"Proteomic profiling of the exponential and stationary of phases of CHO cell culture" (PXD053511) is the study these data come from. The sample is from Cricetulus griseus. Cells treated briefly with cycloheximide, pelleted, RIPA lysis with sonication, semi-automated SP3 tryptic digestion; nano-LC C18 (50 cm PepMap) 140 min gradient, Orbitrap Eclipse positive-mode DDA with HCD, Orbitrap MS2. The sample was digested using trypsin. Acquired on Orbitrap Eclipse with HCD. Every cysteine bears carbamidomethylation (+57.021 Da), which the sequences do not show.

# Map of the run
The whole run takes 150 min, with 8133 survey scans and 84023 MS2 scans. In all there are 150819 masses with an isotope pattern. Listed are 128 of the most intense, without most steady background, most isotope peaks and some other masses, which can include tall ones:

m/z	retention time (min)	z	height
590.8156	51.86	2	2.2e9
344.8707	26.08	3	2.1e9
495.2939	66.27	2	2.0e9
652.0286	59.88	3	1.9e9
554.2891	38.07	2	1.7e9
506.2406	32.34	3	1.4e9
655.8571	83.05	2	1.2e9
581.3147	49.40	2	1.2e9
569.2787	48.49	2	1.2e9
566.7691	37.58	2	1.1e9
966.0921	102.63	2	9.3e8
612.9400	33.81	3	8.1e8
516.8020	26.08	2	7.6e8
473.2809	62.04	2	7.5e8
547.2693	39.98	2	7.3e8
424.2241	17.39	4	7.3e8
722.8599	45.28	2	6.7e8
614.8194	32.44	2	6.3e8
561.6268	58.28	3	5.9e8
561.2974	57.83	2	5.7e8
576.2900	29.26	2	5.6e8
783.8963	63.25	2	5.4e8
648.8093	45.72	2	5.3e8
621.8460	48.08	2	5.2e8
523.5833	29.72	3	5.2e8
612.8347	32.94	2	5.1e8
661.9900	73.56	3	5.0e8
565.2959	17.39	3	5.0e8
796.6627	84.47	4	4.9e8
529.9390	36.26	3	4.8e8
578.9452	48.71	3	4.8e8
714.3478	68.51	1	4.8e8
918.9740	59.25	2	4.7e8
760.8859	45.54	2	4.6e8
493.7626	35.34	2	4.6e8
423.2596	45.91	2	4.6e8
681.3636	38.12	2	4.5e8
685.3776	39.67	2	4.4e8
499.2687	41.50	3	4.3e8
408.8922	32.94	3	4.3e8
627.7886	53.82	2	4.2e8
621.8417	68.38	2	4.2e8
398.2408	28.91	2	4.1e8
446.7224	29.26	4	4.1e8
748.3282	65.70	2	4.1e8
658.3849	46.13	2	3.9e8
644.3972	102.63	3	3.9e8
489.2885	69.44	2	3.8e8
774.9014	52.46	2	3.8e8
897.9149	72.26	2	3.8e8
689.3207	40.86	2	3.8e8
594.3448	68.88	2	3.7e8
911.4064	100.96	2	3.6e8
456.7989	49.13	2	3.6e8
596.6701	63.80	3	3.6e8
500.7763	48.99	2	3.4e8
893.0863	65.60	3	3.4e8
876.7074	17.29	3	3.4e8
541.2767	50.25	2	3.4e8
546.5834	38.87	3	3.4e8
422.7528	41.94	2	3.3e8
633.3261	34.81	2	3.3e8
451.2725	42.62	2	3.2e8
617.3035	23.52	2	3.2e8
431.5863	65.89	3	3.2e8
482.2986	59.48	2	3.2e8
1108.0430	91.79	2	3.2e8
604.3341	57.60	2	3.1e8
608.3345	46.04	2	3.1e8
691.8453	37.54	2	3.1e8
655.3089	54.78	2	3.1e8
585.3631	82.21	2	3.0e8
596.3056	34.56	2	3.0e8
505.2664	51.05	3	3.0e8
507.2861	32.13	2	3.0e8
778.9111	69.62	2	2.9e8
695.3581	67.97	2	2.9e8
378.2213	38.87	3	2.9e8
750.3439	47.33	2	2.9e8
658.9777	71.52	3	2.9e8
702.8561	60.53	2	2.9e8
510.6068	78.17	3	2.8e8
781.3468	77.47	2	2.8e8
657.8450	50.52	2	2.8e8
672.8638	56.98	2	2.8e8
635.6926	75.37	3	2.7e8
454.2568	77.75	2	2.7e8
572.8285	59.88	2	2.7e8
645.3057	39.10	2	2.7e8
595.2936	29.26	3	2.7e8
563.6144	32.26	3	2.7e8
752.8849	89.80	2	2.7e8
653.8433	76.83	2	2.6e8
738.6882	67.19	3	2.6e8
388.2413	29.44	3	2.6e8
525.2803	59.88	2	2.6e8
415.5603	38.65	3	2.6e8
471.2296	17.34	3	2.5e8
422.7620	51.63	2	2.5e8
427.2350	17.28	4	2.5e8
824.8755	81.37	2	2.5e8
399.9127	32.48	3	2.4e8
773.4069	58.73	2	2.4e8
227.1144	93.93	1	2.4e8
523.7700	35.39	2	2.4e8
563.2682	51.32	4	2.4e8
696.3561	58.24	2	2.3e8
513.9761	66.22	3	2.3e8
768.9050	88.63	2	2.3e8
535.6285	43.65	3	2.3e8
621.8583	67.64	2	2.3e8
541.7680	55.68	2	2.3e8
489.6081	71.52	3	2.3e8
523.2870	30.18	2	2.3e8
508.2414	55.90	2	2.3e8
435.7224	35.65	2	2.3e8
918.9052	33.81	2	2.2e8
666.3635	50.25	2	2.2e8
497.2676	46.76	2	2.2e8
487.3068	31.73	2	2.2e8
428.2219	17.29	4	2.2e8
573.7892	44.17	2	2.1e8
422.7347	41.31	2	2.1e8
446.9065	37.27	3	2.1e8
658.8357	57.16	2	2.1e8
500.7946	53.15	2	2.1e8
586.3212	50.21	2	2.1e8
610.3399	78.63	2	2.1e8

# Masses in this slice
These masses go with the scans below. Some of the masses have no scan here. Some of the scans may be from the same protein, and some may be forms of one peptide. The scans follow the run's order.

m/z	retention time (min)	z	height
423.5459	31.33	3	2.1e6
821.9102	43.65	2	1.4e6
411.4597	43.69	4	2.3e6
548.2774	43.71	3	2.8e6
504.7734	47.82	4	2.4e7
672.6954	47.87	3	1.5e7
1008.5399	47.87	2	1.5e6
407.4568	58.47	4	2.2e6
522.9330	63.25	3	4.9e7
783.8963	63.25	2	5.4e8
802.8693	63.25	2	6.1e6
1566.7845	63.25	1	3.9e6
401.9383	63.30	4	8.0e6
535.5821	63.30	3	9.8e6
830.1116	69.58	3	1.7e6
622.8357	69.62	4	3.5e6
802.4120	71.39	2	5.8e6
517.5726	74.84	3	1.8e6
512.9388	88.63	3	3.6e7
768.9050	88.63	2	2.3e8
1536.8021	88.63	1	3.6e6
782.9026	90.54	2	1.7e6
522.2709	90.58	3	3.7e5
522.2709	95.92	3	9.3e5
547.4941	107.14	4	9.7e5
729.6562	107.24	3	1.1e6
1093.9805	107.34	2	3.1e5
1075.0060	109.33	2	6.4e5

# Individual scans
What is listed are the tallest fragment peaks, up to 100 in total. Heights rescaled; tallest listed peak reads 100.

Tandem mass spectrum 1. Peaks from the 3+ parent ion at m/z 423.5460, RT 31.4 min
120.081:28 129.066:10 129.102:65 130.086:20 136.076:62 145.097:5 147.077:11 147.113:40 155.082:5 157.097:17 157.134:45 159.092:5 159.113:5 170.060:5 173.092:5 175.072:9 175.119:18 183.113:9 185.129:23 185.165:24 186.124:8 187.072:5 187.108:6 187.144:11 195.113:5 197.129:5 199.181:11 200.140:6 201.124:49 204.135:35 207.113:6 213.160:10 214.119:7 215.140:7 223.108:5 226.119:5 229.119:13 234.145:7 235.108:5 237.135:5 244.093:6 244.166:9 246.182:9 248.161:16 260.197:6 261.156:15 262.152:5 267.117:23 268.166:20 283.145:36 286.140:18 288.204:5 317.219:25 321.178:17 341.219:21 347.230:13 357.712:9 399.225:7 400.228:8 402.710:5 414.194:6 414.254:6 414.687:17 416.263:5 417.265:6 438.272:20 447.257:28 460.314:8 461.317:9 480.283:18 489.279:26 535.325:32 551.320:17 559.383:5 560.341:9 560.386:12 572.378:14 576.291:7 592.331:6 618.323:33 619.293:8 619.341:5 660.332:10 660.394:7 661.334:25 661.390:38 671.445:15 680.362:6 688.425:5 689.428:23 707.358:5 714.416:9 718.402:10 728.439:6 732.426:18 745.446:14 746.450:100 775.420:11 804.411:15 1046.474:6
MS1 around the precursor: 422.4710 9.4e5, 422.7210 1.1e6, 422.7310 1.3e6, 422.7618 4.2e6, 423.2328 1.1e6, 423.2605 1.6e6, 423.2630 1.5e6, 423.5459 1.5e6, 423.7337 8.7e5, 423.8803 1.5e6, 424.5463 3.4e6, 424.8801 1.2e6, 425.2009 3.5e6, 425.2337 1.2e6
What each peak is: {"147.11": "y1 +K", "204.14": "y2 +G", "317.22": "y3 +L", "159.11": "y3 2+", "480.28": "y4 +Y", "551.32": "y5 +A", "680.36": "y6 +E", "129.10": "y1-H2O", "130.09": "y1-NH3", "186.12": "y2-H2O", "187.11": "y2-NH3", "136.08": "imm. Y"}
Matches: {"[+27.9949]-MKETAEAYLGK": "40%", "MKET[+27.9949]AEAYLGK": "25%", "MK[+27.9949]ETAEAYLGK": "5%", "another sequence or form": "30%"}
The peaks do not settle the modification site.

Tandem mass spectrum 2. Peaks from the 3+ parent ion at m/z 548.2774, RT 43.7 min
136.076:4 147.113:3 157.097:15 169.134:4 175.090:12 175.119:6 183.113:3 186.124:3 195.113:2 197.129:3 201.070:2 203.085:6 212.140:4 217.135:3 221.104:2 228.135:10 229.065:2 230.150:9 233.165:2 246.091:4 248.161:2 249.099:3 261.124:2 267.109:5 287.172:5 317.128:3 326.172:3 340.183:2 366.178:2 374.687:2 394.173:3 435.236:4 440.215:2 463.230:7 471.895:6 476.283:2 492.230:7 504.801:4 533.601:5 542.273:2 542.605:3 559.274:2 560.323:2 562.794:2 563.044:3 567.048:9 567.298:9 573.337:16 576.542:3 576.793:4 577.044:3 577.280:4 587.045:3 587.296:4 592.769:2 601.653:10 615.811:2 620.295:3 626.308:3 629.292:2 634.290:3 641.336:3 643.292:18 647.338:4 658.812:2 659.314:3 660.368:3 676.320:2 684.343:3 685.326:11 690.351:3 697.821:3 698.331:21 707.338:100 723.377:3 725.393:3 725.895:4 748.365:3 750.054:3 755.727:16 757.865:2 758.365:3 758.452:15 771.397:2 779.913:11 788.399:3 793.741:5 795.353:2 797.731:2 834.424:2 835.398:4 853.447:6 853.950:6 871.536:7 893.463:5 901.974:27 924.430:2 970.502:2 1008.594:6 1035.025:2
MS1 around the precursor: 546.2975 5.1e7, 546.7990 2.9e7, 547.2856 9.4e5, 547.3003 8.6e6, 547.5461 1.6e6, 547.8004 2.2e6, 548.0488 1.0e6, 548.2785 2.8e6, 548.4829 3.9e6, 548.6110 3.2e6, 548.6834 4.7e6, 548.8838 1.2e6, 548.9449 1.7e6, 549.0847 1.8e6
What each peak is: {"147.11": "y1 +K", "248.16": "y2 +T", "660.37": "y7", "658.81": "y12 2+", "707.34": "y13 2+ +P", "471.90": "y13 3+", "230.15": "b2 +TK", "492.23": "b8 2+", "577.28": "b10 2+ +IG", "698.33": "b13 2+ +GGQ", "212.14": "b2-H2O", "542.27": "p-H2O 3+", "542.61": "p-NH3 3+", "228.14": "int(IGG)", "136.08": "imm. Y", "659.31": "y12 2+ iso1"}
Matches: {"TKPYIQVDIGGGQTK plus a calcium ion in place of two protons (+37.947 Da), site not determined": "90%"}

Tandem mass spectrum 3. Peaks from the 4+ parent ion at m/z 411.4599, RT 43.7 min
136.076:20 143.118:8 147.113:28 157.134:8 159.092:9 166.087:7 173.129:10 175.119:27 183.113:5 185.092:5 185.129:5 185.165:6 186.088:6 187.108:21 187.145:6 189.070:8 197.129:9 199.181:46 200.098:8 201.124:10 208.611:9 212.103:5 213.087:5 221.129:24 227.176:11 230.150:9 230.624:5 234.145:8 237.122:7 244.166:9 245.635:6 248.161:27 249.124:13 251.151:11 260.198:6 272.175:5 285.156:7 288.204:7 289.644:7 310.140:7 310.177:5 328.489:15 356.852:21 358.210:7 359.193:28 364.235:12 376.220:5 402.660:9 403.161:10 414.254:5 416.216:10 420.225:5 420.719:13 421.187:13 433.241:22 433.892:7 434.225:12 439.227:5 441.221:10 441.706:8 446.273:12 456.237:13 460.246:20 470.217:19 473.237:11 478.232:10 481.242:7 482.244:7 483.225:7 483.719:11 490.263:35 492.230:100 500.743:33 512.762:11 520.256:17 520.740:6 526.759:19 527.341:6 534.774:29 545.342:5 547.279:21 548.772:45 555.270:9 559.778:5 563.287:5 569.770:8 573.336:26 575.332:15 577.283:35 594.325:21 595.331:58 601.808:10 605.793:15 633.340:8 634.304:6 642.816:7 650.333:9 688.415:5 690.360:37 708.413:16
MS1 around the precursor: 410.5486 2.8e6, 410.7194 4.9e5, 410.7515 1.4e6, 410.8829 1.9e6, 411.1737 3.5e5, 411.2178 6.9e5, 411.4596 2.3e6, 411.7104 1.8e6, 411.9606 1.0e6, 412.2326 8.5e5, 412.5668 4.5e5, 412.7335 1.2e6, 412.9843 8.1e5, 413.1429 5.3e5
The same neutral mass as scan 2, at another charge and at about the same time. Shared peaks include scan 2's b2, b8 2+, b10 2+, y1 and y2.
What each peak is: {"147.11": "y1 +K", "248.16": "y2 +T", "376.22": "y3 +Q", "433.24": "y4 +G", "547.28": "y6 +GG", "520.74": "y10 2+", "230.15": "b2 +TK", "490.26": "b4 +PY", "245.64": "b4 2+", "492.23": "b8 2+", "548.77": "b9 2+ +I", "577.28": "b10 2+ +G", "605.79": "b11 2+ +G", "634.30": "b12 2+ +G", "358.21": "y3-H2O", "359.19": "y3-NH3", "416.22": "y4-NH3", "208.61": "y4-NH3 2+", "310.18": "b3-NH3", "473.24": "b4-NH3", "237.12": "b4-NH3 2+", "483.23": "b8-H2O 2+", "483.72": "b8-NH3 2+", "285.16": "int(IGGG)", "136.08": "imm. Y"}
Matches: {"TKPYIQVDIGGGQTK + a calcium ion in place of two protons (+37.947 Da) (site open)": "90%"}

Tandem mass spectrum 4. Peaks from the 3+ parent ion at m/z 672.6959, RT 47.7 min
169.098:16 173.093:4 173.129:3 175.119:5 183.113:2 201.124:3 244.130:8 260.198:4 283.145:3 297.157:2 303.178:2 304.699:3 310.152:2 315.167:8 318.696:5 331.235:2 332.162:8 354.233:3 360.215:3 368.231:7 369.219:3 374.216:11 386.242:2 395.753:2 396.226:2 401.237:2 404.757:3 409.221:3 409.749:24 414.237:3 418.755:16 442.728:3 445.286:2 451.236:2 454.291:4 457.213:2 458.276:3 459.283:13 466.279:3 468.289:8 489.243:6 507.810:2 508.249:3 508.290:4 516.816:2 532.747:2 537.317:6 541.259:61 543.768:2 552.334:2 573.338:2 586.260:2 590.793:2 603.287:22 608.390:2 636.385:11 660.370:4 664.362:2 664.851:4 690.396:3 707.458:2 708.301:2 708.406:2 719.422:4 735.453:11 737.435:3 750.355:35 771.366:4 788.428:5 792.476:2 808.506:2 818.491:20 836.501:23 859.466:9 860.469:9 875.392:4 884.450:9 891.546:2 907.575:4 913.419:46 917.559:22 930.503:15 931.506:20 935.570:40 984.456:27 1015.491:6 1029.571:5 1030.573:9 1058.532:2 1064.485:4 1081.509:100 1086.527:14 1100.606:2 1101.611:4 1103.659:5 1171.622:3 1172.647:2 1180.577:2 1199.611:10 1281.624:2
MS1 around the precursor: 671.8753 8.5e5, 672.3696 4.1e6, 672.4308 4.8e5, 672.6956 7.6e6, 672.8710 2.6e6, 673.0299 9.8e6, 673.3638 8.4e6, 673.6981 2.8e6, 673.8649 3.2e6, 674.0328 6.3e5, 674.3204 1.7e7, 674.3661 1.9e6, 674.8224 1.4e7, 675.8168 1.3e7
What each peak is: {"175.12": "y1 +R", "303.18": "y2 +Q", "374.22": "y3 +A", "489.24": "y4 +D", "603.29": "y5 +N", "750.36": "y6 +F", "913.42": "y7 +Y", "457.21": "y7 2+", "984.46": "y8 +A", "1081.51": "y9 +P", "541.26": "y9 2+", "1180.58": "y10 +V", "590.79": "y10 2+", "1281.62": "y11 +T", "466.28": "b4", "537.32": "b5 +A", "636.39": "b6 +V", "318.70": "b6 2+", "735.45": "b7 +V", "368.23": "b7 2+", "836.50": "b8 +T", "418.76": "b8 2+", "935.57": "b9 +V", "468.29": "b9 2+", "516.82": "b10 2+ +P", "1103.66": "b11 +A", "552.33": "b11 2+", "586.26": "y5-NH3", "1064.49": "y9-NH3", "532.75": "y9-NH3 2+", "818.49": "b8-H2O", "409.75": "b8-H2O 2+", "917.56": "b9-H2O", "459.28": "b9-H2O 2+", "507.81": "b10-H2O 2+", "608.39": "a6", "707.46": "a7", "808.51": "a8", "907.58": "a9", "169.10": "int(PA)", "173.13": "int(VT-CO)", "183.11": "int(VT-H2O)", "201.12": "int(VT)", "310.15": "int(THA)", "332.16": "int(PAY)", "409.22": "int(VTHA)", "708.30": "int(PAYFND)"}
Matches: {"KVTHAVVTVPAYFNDAQR": "99%"}

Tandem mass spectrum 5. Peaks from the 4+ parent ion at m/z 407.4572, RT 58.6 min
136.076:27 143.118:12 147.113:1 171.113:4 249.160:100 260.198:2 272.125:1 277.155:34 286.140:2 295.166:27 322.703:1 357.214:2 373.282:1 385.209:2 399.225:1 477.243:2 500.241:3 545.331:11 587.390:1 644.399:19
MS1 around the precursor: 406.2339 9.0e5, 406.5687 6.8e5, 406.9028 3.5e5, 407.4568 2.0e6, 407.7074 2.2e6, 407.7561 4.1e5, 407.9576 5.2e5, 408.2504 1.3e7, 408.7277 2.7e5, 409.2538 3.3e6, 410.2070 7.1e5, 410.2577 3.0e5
What each peak is: none
Matches: not identified

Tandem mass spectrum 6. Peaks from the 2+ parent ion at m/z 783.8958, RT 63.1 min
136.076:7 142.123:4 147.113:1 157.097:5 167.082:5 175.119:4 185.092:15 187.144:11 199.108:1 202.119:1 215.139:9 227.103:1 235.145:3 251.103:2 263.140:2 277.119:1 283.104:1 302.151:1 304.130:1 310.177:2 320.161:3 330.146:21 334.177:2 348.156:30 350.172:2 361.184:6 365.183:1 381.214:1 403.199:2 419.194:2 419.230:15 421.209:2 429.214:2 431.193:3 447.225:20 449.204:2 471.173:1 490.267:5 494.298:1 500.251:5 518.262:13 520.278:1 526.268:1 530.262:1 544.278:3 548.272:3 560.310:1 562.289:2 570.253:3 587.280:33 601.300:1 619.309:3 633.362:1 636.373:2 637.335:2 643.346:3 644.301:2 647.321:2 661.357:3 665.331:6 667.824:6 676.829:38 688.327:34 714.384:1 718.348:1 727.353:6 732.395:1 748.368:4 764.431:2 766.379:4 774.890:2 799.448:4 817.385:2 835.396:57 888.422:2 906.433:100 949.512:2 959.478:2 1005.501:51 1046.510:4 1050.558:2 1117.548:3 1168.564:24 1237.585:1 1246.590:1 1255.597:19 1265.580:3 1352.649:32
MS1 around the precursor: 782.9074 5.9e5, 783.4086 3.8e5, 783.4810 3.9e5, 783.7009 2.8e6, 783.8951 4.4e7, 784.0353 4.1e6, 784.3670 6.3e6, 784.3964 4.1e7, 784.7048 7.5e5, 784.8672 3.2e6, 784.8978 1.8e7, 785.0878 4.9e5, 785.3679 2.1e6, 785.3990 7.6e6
What each peak is: {"175.12": "y1 +R", "361.18": "y3 +GE", "587.28": "y5 +PE", "688.33": "y6 +T", "835.40": "y7 +F", "906.43": "y8 +A", "1005.50": "y9 +V", "1168.56": "y10 +Y", "1255.60": "y11 +S", "1352.65": "y12 +P", "676.83": "y12 2+", "727.35": "y13 2+ +T", "215.14": "b2 +IT", "562.29": "b5 +PSY", "661.36": "b6 +V", "732.40": "b7 +A", "570.25": "y5-NH3", "817.39": "y7-H2O", "888.42": "y8-H2O", "1237.59": "y11-H2O", "667.82": "y12-H2O 2+", "718.35": "y13-H2O 2+", "381.21": "b4-H2O", "544.28": "b5-H2O", "643.35": "b6-H2O", "714.38": "b7-H2O", "187.14": "a2", "633.36": "a6", "774.89": "p-H2O 2+", "157.10": "int(PS-CO)", "167.08": "int(PS-H2O)", "185.09": "int(PS)", "199.11": "int(TP)", "227.10": "int(PE)", "235.15": "int(YV-CO)", "251.10": "int(SY)", "263.14": "int(YV)", "302.15": "int(AFT-H2O)", "320.16": "int(AFT)", "330.15": "int(PSY-H2O)", "334.18": "int(YVA)", "348.16": "int(PSY)", "350.17": "int(SYV)", "419.23": "int(VAFT)", "421.21": "int(SYVA)", "447.23": "int(PSYV)", "449.20": "int(TPSY)", "518.26": "int(PSYVA)", "665.33": "int(PSYVAF)", "136.08": "imm. Y"}
Matches: {"ITPSYVAFTPEGER": "99%"}
Probable second peptide in the scan: SSFEASCPQQWIK, charge 2, m/z 784.37; its peaks: y1 147.11, y6 799.45, y7 959.48, y8 1046.51, y9 1117.55, y10 1246.59

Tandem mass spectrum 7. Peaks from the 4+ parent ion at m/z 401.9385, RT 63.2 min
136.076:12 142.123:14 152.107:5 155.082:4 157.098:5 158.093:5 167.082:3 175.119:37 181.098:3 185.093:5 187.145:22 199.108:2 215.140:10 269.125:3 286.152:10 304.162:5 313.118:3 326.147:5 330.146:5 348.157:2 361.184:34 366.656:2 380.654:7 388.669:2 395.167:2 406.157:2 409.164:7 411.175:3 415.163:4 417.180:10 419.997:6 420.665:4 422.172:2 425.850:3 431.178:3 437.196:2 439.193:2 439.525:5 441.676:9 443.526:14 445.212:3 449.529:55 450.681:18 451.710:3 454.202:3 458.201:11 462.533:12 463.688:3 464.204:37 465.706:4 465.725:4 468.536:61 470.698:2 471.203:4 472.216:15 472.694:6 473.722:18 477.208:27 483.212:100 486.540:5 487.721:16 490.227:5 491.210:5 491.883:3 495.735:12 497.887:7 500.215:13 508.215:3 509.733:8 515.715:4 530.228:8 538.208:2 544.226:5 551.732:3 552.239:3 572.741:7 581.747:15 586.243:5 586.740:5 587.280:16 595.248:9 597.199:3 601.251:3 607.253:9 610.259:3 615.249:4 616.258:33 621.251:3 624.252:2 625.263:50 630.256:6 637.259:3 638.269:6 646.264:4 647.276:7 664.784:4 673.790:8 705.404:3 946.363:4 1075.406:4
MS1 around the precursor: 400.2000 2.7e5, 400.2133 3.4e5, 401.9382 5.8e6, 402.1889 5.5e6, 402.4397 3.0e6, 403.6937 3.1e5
Against scan 6, this peptide measures about 37.95 Da heavier. Recurring here: that scan's b2, y1 and y3.
What each peak is: {"175.12": "y1 +R", "304.16": "y2 +E", "361.18": "y3 +G", "181.10": "y3 2+", "313.12": "y5 2+ +PE[+37.9469]", "472.69": "y8 2+ +AFT", "647.28": "y11 2+ +SYV", "215.14": "b2 +IT", "158.09": "y1-NH3", "286.15": "y2-H2O", "463.69": "y8-H2O 2+", "595.25": "y10-NH3 2+", "638.27": "y11-H2O 2+", "187.15": "a2", "136.08": "imm. Y"}
Matches: {"ITPSYVAFTPEGER with a calcium ion in place of two protons (+37.947 Da); the site is not settled": "90%"}

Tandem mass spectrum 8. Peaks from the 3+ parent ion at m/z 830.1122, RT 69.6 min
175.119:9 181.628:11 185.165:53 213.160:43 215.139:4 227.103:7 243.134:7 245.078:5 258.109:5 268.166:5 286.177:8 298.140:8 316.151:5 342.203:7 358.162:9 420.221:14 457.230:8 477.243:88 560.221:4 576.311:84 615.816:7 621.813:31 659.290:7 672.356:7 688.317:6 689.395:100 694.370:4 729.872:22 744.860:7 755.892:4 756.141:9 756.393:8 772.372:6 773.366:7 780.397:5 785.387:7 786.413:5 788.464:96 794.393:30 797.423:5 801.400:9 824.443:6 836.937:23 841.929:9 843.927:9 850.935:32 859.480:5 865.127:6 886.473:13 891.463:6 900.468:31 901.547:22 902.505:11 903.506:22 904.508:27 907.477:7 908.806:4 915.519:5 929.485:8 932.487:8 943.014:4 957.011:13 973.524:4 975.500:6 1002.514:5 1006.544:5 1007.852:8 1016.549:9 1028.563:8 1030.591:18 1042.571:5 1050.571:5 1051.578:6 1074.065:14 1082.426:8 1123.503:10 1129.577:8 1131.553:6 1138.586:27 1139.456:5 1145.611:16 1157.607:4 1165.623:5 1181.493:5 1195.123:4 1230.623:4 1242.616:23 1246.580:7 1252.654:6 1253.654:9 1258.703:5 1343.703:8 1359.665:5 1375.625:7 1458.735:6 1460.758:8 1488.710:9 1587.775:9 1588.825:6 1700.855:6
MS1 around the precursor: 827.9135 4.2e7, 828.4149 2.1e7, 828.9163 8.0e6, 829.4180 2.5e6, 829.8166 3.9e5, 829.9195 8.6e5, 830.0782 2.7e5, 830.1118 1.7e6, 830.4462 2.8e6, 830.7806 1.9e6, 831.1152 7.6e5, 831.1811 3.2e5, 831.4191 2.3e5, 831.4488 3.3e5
What each peak is: {"175.12": "y1 +R", "420.22": "y4 +GST", "477.24": "y5 +G", "576.31": "y6 +V", "689.40": "y7 +L", "788.46": "y8 +V", "901.55": "y9 +I", "1030.59": "y10 +E", "1145.61": "y11 +D", "1258.70": "y12 +I", "1460.76": "y14 +SD", "915.52": "y17 2+ +LKK", "1016.55": "y19 2+ +SD", "1074.07": "y20 2+ +D", "1138.59": "y21 2+ +E", "1195.12": "y22 2+ +L", "213.16": "b2 +VL", "342.20": "b3 +E", "457.23": "b4 +D", "659.29": "b6 +SD", "772.37": "b7 +L", "900.47": "b8 +K", "1028.56": "b9 +K", "1230.62": "b11 +SD", "615.82": "b11 2+", "1343.70": "b12 +I", "672.36": "b12 2+", "1458.74": "b13 +D", "729.87": "b13 2+", "1587.78": "b14 +E", "794.39": "b14 2+", "1700.86": "b15 +I", "850.94": "b15 2+", "957.01": "b17 2+ +VL", "1006.54": "b18 2+ +V", "1157.61": "b22 2+", "786.41": "y15-NH3 2+", "1129.58": "y21-H2O 2+", "785.39": "b14-H2O 2+", "841.93": "b15-H2O 2+", "891.46": "b16-H2O 2+", "185.17": "a2", "824.44": "p-NH3 3+", "215.14": "int(LE-CO)", "243.13": "int(LE)", "245.08": "int(ED)", "298.14": "int(SDL-H2O)", "316.15": "int(SDL)", "358.16": "int(LED)"}
Matches: {"VLEDSDLKKSDIDEIVLVGGSTR": "99%"}

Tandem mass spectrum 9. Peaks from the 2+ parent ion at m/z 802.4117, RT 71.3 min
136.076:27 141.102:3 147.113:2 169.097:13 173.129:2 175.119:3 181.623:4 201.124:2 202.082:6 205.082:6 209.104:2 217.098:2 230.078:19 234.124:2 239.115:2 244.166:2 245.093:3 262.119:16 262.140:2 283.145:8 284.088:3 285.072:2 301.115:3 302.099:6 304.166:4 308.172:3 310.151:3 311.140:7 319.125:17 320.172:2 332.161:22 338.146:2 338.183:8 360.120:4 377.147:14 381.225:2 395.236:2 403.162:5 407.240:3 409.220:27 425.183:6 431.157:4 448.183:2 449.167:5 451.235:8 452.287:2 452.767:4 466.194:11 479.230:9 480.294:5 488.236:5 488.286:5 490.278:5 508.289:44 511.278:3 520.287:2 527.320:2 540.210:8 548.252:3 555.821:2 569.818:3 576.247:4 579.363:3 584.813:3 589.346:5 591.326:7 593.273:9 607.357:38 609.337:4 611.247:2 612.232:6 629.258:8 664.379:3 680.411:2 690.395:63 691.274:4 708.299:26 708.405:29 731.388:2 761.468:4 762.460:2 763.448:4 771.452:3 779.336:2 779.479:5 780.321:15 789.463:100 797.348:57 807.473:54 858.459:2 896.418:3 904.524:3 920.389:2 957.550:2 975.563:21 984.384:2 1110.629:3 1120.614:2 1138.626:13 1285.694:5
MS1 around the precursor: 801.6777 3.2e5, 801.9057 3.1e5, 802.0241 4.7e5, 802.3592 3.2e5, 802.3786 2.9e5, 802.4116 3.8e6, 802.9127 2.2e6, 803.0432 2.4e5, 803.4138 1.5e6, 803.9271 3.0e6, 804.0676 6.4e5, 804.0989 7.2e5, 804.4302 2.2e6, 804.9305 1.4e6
What each peak is: {"205.08": "y2 +DA", "319.13": "y3 +N", "466.19": "y4 +F", "629.26": "y5 +Y", "797.35": "y7 +PA", "896.42": "y8 +V", "201.12": "b2 +VT", "338.18": "b3 +H", "409.22": "b4 +A", "508.29": "b5 +V", "607.36": "b6 +V", "708.41": "b7 +T", "807.47": "b8 +V", "904.52": "b9 +P", "452.77": "b9 2+", "975.56": "b10 +A", "488.29": "b10 2+", "1138.63": "b11 +Y", "569.82": "b11 2+", "1285.69": "b12 +F", "301.12": "y3-H2O", "302.10": "y3-NH3", "448.18": "y4-H2O", "449.17": "y4-NH3", "611.25": "y5-H2O", "612.23": "y5-NH3", "779.34": "y7-H2O", "780.32": "y7-NH3", "320.17": "b3-H2O", "490.28": "b5-H2O", "589.35": "b6-H2O", "690.40": "b7-H2O", "789.46": "b8-H2O", "395.24": "b8-H2O 2+", "957.55": "b10-H2O", "1120.61": "b11-H2O", "173.13": "a2", "381.23": "a4", "480.29": "a5", "579.36": "a6", "680.41": "a7", "779.48": "a8", "1110.63": "a11", "141.10": "int(PA-CO)", "169.10": "int(PA)", "202.08": "int(ND-CO)", "209.10": "int(HA)", "230.08": "int(ND)", "234.12": "int(FN-CO)", "239.12": "int(TH)", "262.12": "int(FN)", "283.15": "int(YF-CO)", "308.17": "int(HAV)", "310.15": "int(THA)", "311.14": "int(YF)", "332.16": "int(PAY)", "377.15": "int(FND)", "407.24": "int(HAVV)", "425.18": "int(YFN)", "479.23": "int(PAYF)", "540.21": "int(YFND)", "593.27": "int(PAYFN)", "708.30": "int(PAYFND)", "136.08": "imm. Y"}
Matches: {"VTHAVVTVPAYFNDA": "99%"}

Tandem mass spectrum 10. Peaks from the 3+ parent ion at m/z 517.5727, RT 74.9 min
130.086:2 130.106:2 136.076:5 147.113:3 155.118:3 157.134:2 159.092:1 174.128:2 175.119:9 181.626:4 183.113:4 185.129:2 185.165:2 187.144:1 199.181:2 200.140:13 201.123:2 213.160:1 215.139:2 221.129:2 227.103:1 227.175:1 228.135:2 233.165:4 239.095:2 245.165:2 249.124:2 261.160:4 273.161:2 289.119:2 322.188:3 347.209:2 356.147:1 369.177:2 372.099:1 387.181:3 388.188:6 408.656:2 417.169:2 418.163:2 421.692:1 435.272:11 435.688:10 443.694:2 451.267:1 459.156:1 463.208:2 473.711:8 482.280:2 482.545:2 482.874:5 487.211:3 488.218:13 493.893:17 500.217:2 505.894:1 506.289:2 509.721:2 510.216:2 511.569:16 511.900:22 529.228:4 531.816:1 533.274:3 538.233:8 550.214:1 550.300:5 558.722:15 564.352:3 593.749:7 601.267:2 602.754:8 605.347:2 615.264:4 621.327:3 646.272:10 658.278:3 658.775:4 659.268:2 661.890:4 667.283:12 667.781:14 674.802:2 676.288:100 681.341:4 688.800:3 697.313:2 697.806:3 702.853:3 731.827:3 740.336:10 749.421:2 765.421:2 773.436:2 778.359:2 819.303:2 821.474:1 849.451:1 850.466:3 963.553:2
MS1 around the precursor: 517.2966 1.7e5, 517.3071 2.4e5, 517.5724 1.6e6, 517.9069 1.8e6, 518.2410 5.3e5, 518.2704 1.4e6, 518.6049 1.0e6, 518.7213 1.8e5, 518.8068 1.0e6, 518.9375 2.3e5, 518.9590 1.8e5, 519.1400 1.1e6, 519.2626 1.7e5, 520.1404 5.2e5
What each peak is: none
Matches: no peptide assigned

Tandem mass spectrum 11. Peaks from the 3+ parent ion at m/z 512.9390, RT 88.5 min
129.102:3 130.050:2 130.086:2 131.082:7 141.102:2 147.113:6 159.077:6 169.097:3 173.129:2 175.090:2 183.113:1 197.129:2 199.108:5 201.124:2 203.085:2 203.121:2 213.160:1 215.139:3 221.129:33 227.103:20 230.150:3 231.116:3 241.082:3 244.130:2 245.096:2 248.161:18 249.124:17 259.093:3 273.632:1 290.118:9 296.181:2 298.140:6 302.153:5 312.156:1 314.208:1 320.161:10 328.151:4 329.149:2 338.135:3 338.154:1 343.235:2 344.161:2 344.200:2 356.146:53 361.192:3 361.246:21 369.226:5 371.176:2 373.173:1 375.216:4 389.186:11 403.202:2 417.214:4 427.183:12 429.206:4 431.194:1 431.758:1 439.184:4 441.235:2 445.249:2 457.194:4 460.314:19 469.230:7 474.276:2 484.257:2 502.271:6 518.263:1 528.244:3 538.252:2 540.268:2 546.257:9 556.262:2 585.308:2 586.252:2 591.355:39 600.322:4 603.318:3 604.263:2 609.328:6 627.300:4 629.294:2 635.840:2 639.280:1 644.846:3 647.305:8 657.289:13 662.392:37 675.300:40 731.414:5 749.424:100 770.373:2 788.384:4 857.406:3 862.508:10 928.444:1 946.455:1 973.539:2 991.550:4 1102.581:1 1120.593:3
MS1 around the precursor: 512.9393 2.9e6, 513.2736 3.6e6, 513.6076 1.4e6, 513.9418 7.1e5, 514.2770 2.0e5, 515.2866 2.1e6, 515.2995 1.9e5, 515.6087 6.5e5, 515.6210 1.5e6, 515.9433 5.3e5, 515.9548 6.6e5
What each peak is: {"147.11": "y1 +K", "248.16": "y2 +T", "361.25": "y3 +L", "460.31": "y4 +V", "591.36": "y5 +M", "296.18": "y5 2+", "662.39": "y6 +A", "749.42": "y7 +S", "375.22": "y7 2+", "862.51": "y8 +I", "431.76": "y8 2+", "991.55": "y9 +E", "1120.59": "y10 +E", "609.33": "y11 2+ +P", "644.85": "y12 2+ +A", "249.12": "b2 +TF", "320.16": "b3 +A", "417.21": "b4 +P", "546.26": "b5 +E", "675.30": "b6 +E", "788.38": "b7 +I", "946.46": "b9 +SA", "129.10": "y1-H2O", "130.09": "y1-NH3", "230.15": "y2-H2O", "343.24": "y3-H2O", "731.41": "y7-H2O", "973.54": "y9-H2O", "1102.58": "y10-H2O", "600.32": "y11-H2O 2+", "635.84": "y12-H2O 2+", "231.12": "b2-H2O", "302.15": "b3-H2O", "528.24": "b5-H2O", "657.29": "b6-H2O", "770.37": "b7-H2O", "857.41": "b8-H2O", "928.44": "b9-H2O", "221.13": "a2", "518.26": "a5", "647.31": "a6", "131.08": "int(SA-CO)", "141.10": "int(AP-CO)", "159.08": "int(SA)", "169.10": "int(AP)", "173.13": "int(IS-CO)", "175.09": "int(AM-CO)", "183.11": "int(IS-H2O)", "197.13": "int(LT-H2O)", "199.11": "int(PE-CO)", "201.12": "int(IS)", "203.09": "int(AM)", "213.16": "int(VL)", "215.14": "int(LT)", "227.10": "int(PE)", "241.08": "int(EE-H2O)", "259.09": "int(EE)", "290.12": "int(SAM)", "298.14": "int(APE)", "314.21": "int(VLT)", "338.14": "int(PEE-H2O)", "344.20": "int(MVL)", "356.15": "int(PEE)", "389.19": "int(SAMV)", "403.20": "int(ISAM)", "427.18": "int(APEE)", "445.25": "int(MVLT)", "469.23": "int(PEEI)", "556.26": "int(PEEIS)", "627.30": "int(PEEISA)"}
Matches: {"TFAPEEISAMVLTK": "99%"}

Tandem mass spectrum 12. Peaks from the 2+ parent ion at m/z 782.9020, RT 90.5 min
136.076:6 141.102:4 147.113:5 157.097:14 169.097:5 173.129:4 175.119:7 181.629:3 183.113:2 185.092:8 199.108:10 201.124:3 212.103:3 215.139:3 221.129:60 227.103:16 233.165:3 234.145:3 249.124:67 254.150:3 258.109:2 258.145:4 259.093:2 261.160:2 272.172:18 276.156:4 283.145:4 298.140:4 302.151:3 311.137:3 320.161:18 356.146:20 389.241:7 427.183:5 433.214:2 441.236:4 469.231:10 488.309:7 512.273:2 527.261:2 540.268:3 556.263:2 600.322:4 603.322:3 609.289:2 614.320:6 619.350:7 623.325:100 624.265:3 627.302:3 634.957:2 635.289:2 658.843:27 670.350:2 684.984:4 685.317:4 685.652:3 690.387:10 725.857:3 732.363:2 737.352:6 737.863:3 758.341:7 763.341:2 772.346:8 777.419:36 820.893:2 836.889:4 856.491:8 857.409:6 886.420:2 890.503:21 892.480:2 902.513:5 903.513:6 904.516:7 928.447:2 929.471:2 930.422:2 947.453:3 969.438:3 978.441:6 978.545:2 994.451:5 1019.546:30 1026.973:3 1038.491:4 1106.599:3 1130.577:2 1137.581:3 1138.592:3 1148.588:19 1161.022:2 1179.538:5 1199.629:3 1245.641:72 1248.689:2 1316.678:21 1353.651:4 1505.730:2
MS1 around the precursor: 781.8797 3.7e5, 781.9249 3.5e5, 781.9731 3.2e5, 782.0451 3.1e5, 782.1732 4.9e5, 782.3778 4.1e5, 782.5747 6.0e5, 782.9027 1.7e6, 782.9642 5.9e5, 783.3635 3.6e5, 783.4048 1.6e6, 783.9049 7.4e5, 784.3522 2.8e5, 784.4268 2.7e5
Against scan 11, this peptide measures about 27.99 Da heavier. Recurring here: that scan's b2, b3 and y1. Moved by the same mass: that scan's y2 to 276.16, y3 to 389.24, y4 to 488.31, y5 to 619.35, y6 to 690.39.
What each peak is: {"147.11": "y1 +K", "276.16": "y2 +T[+27.9949]", "389.24": "y3 +L", "488.31": "y4 +V", "619.35": "y5 +M", "690.39": "y6 +A", "777.42": "y7 +S", "890.50": "y8 +I", "1019.55": "y9 +E", "1148.59": "y10 +E", "1245.64": "y11 +P", "623.33": "y11 2+", "1316.68": "y12 +A", "658.84": "y12 2+", "249.12": "b2 +TF", "320.16": "b3 +A", "258.15": "y2-H2O", "1130.58": "y10-H2O", "614.32": "y11-H2O 2+", "302.15": "b3-H2O", "857.41": "b8-H2O", "928.45": "b9-H2O", "221.13": "a2", "141.10": "int(AP-CO)", "169.10": "int(AP)", "173.13": "int(IS-CO)", "183.11": "int(IS-H2O)", "199.11": "int(PE-CO)", "201.12": "int(IS)", "227.10": "int(PE)", "259.09": "int(EE)", "298.14": "int(APE)", "356.15": "int(PEE)", "427.18": "int(APEE)", "469.23": "int(PEEI)", "556.26": "int(PEEIS)", "627.30": "int(PEEISA)"}
Matches: {"TFAPEEISAMVLT[+27.9949]K": "90%"}

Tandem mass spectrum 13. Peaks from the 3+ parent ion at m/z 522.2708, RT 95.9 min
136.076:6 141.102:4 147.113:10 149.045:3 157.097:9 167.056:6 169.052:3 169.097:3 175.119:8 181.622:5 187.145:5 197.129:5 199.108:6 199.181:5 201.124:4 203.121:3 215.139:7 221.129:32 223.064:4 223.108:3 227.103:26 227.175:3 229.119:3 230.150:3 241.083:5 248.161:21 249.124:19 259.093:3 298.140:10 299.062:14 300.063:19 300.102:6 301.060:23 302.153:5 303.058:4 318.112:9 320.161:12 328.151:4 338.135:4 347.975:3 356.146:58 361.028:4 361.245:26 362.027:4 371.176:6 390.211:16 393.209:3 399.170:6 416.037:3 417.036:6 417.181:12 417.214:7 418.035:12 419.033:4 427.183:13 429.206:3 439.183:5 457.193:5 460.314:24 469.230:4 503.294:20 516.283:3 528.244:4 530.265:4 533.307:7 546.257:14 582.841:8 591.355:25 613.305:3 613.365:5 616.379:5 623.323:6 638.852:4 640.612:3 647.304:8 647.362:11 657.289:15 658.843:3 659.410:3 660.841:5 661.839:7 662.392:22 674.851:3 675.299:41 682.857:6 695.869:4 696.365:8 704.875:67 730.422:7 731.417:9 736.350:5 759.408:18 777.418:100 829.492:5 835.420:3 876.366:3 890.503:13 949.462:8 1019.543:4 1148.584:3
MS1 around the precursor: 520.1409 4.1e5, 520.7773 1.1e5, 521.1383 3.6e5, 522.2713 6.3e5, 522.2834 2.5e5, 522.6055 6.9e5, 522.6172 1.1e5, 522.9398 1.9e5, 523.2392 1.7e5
The same neutral mass as scan 12, in a different charge state, but 5 min later. A modification may sit on another residue here, which would move the fragments between the two sites. Shared peaks include scan 12's b3, y1, y7, y8, y9, y10, y11 2+ and y12 2+.
What each peak is: {"147.11": "y1 +K", "248.16": "y2 +T", "361.25": "y3 +L", "460.31": "y4 +V", "591.36": "y5 +M", "662.39": "y6 +A", "777.42": "y7 +S[+27.9949]", "890.50": "y8 +I", "1019.54": "y9 +E", "1148.58": "y10 +E", "623.32": "y11 2+ +P", "658.84": "y12 2+ +A", "249.12": "b2 +TF", "320.16": "b3 +A", "417.21": "b4 +P", "546.26": "b5 +E", "675.30": "b6 +E", "230.15": "y2-H2O", "759.41": "y7-H2O", "302.15": "b3-H2O", "528.24": "b5-H2O", "657.29": "b6-H2O", "221.13": "a2", "647.30": "a6", "141.10": "int(AP-CO)", "169.10": "int(AP)", "187.15": "int(LT-CO)", "197.13": "int(LT-H2O)", "199.11": "int(PE-CO)", "201.12": "int(IS[+27.9949]-CO)", "215.14": "int(LT)", "227.10": "int(PE)", "229.12": "int(IS[+27.9949])", "241.08": "int(EE-H2O)", "259.09": "int(EE)", "298.14": "int(APE)", "300.10": "int(S[+27.9949]AM-H2O)", "318.11": "int(S[+27.9949]AM)", "338.14": "int(PEE-H2O)", "356.15": "int(PEE)", "417.18": "int(S[+27.9949]AMV)", "427.18": "int(APEE)", "469.23": "int(PEEI)"}
Matches: {"TFAPEEIS[+27.9949]AMVLTK": "90%"}

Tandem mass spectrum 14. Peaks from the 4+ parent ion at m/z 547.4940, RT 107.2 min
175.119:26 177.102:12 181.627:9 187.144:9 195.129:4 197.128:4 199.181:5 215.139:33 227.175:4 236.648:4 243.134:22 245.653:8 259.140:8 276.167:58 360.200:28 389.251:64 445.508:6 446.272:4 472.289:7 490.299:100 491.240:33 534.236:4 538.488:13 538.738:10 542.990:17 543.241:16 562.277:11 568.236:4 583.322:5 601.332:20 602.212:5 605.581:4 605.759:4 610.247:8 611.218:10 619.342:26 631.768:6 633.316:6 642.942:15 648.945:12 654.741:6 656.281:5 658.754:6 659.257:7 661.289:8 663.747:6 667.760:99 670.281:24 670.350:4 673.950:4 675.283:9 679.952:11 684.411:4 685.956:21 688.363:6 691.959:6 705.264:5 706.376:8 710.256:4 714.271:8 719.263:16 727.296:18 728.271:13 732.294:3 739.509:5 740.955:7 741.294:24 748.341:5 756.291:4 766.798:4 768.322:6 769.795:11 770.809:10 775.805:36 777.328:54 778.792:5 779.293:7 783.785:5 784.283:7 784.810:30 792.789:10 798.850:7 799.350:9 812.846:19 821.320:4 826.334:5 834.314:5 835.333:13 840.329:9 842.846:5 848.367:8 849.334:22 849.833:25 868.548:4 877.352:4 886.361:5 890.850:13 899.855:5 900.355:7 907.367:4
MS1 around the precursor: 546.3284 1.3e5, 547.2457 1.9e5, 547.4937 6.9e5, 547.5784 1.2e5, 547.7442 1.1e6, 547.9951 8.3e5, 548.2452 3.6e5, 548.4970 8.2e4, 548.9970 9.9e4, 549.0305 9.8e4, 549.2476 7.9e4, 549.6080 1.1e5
What each peak is: {"175.12": "y1 +R", "276.17": "y2 +T", "389.25": "y3 +L", "195.13": "y3 2+", "490.30": "y4 +T", "245.65": "y4 2+", "619.34": "y5 +E", "706.38": "y6 +S", "568.24": "y9 2+ +E[+37.9469]DF", "243.13": "b2 +IE", "259.14": "y2-NH3", "472.29": "y4-H2O", "236.65": "y4-H2O 2+", "601.33": "y5-H2O", "688.36": "y6-H2O", "842.85": "y14-H2O 2+", "907.37": "y15-H2O 2+", "215.14": "a2", "542.99": "p-H2O 4+", "543.24": "p-NH3 4+"}
Matches: {"IEIESFFEGEDFSETLTR with a calcium ion in place of two protons (+37.947 Da) (unlocalised)": "40%", "another sequence or form": "60%"}

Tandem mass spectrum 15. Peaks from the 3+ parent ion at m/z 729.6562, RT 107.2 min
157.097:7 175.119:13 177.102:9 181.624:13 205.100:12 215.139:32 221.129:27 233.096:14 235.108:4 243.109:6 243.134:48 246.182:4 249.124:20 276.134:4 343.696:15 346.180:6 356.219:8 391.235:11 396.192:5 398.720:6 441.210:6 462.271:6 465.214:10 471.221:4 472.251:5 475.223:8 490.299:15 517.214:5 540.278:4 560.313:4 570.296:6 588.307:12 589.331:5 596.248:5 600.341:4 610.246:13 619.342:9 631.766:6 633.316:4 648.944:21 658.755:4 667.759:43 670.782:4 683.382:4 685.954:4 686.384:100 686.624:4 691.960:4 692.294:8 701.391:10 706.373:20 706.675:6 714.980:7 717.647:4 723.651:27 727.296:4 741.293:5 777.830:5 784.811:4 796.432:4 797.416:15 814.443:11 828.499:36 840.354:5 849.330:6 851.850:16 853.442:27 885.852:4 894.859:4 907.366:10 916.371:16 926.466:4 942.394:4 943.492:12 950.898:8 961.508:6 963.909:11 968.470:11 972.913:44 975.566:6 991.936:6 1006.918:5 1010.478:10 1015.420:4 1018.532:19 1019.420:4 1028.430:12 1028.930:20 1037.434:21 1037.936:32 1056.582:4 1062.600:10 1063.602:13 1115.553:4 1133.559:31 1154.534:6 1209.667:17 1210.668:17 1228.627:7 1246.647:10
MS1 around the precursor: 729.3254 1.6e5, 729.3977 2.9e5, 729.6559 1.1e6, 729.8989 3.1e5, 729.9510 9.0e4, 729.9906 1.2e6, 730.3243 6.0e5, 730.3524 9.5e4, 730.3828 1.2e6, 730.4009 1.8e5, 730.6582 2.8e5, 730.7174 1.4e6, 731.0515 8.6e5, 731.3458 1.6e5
What each peak is: {"175.12": "y1 +R", "490.30": "y4 +TLT", "619.34": "y5 +E", "706.37": "y6 +S", "853.44": "y7 +F", "968.47": "y8 +D", "1154.53": "y10 +GE", "851.85": "y14 2+", "916.37": "y15 2+ +E", "972.91": "y16 2+ +I", "648.94": "y16 3+", "1037.43": "y17 2+ +E", "691.96": "y17 3+", "243.13": "b2 +IE", "356.22": "b3 +I", "907.37": "y15-H2O 2+", "963.91": "y16-H2O 2+", "1028.43": "y17-H2O 2+", "1028.93": "y17-NH3 2+", "215.14": "a2", "723.65": "p-H2O 3+", "692.29": "y17 3+ iso1", "1037.94": "y17 2+ iso1"}
Matches: {"IEIESFFEGEDFSETLTR, carrying a calcium ion in place of two protons (+37.947 Da) at an undetermined site": "90%"}

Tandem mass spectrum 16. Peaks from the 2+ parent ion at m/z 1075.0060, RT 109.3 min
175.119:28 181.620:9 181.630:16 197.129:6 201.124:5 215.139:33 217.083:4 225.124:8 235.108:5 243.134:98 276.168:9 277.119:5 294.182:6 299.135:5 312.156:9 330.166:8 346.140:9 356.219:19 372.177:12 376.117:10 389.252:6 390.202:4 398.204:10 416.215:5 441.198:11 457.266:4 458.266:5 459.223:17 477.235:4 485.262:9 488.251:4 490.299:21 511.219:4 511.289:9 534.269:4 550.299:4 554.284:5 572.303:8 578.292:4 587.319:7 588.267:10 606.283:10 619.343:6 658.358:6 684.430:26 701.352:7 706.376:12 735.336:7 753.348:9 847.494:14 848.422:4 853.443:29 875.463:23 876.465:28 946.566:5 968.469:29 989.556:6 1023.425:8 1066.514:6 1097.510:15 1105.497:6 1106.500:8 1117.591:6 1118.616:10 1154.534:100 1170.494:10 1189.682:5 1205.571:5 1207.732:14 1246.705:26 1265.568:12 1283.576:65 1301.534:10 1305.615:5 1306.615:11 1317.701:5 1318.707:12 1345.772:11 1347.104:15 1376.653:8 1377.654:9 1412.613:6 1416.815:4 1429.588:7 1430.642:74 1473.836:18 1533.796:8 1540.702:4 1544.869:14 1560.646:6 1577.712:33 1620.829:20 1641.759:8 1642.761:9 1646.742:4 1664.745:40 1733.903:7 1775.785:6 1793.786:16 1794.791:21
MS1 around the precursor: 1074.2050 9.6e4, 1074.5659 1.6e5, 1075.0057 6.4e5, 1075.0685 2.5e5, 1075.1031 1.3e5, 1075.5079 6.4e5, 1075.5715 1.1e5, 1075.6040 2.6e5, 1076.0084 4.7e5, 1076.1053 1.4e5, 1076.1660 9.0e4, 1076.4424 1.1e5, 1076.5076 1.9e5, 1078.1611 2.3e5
Relative to scan 15, this peptide measures about 37.95 Da lighter. The peaks in common include scan 15's b3, y1, y4, y5, y6, y7, y8 and y10.
What each peak is: {"175.12": "y1 +R", "276.17": "y2 +T", "389.25": "y3 +L", "490.30": "y4 +T", "619.34": "y5 +E", "706.38": "y6 +S", "853.44": "y7 +F", "968.47": "y8 +D", "1097.51": "y9 +E", "1154.53": "y10 +G", "1283.58": "y11 +E", "1430.64": "y12 +F", "1577.71": "y13 +F", "1664.75": "y14 +S", "1793.79": "y15 +E", "243.13": "b2 +IE", "356.22": "b3 +I", "485.26": "b4 +E", "1265.57": "y11-H2O", "1646.74": "y14-H2O", "1775.79": "y15-H2O", "225.12": "b2-H2O", "554.28": "b5-H2O", "701.35": "b6-H2O", "848.42": "b7-H2O", "215.14": "a2", "457.27": "a4", "217.08": "int(ES)", "235.11": "int(SF)", "277.12": "int(FE)", "312.16": "int(IES-H2O)", "330.17": "int(IES)", "372.18": "int(EIE)", "477.24": "int(IESF)", "511.22": "int(ESFF)", "1794.79": "y15 iso1"}
Matches: {"IEIESFFEGEDFSETLTR": "99%"}
Probable second peptide in the scan: GSATVISSQSIEIPLDDIFR, charge 2, m/z 1074.57; its peaks: b5 416.22, y4 550.30, y7 875.46, y9 1117.59, y11 1317.70

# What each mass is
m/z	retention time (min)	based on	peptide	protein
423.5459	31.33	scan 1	[+27.9949]-MKETAEAYLGK (only a guess)	HSPA5, if the peptide is right
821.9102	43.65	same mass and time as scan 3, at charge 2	TKPYIQVDIGGGQTK plus a calcium ion in place of two protons (+37.947 Da), site not determined	HSPA5
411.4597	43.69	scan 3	TKPYIQVDIGGGQTK with a calcium ion in place of two protons (+37.947 Da) (unlocalised)	HSPA5
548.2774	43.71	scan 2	TKPYIQVDIGGGQTK with a calcium ion in place of two protons (+37.947 Da); the site is not settled	HSPA5
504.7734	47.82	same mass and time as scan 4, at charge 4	KVTHAVVTVPAYFNDAQR	HSPA5
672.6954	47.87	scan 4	KVTHAVVTVPAYFNDAQR	HSPA5
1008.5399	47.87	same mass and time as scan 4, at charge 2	KVTHAVVTVPAYFNDAQR	HSPA5
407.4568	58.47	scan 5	unlabelled	-
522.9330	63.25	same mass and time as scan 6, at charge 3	ITPSYVAFTPEGER	HSPA5
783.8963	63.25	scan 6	ITPSYVAFTPEGER	HSPA5
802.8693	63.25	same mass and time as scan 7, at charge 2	ITPSYVAFTPEGER + a calcium ion in place of two protons (+37.947 Da) (site open)	HSPA5
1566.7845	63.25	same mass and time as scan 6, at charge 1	ITPSYVAFTPEGER	HSPA5
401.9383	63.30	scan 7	ITPSYVAFTPEGER with a calcium ion in place of two protons (+37.947 Da) (unlocalised)	HSPA5
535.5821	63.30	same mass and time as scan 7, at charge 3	ITPSYVAFTPEGER with a calcium ion in place of two protons (+37.947 Da); the site is not settled	HSPA5
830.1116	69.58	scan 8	VLEDSDLKKSDIDEIVLVGGSTR	HSPA5
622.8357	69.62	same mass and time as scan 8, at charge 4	VLEDSDLKKSDIDEIVLVGGSTR	HSPA5
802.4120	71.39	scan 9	VTHAVVTVPAYFNDA	HSPA5
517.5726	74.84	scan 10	unlabelled	-
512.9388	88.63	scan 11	TFAPEEISAMVLTK	HSPA5
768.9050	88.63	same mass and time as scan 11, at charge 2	TFAPEEISAMVLTK	HSPA5
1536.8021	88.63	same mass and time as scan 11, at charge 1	TFAPEEISAMVLTK	HSPA5
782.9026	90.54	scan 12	TFAPEEISAMVLT[+27.9949]K	HSPA5
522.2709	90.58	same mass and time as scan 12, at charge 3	TFAPEEISAMVLT[+27.9949]K	HSPA5
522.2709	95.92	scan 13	TFAPEEIS[+27.9949]AMVLTK	HSPA5
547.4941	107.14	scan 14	IEIESFFEGEDFSETLTR and a calcium ion in place of two protons (+37.947 Da), position not fixed by the fragments (only a guess)	HSPA5, if the peptide is right
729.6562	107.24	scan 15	IEIESFFEGEDFSETLTR with a calcium ion in place of two protons (+37.947 Da) (unlocalised)	HSPA5
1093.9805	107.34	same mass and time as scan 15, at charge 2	IEIESFFEGEDFSETLTR with a calcium ion in place of two protons (+37.947 Da) (unlocalised)	HSPA5
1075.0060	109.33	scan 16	IEIESFFEGEDFSETLTR	HSPA5

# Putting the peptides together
- Scans 2, 3, 4, 6, 7, 8, 9, 11, 12, 13, 15 and 16: 7 peptides of Endoplasmic reticulum chaperone BiP (HSPA5, G3I8R9). These scans cover residues 61-74, 124-152, 164-181, 307-324 and 345-367 of its 654 residues. Scans 1 and 14 may belong here too.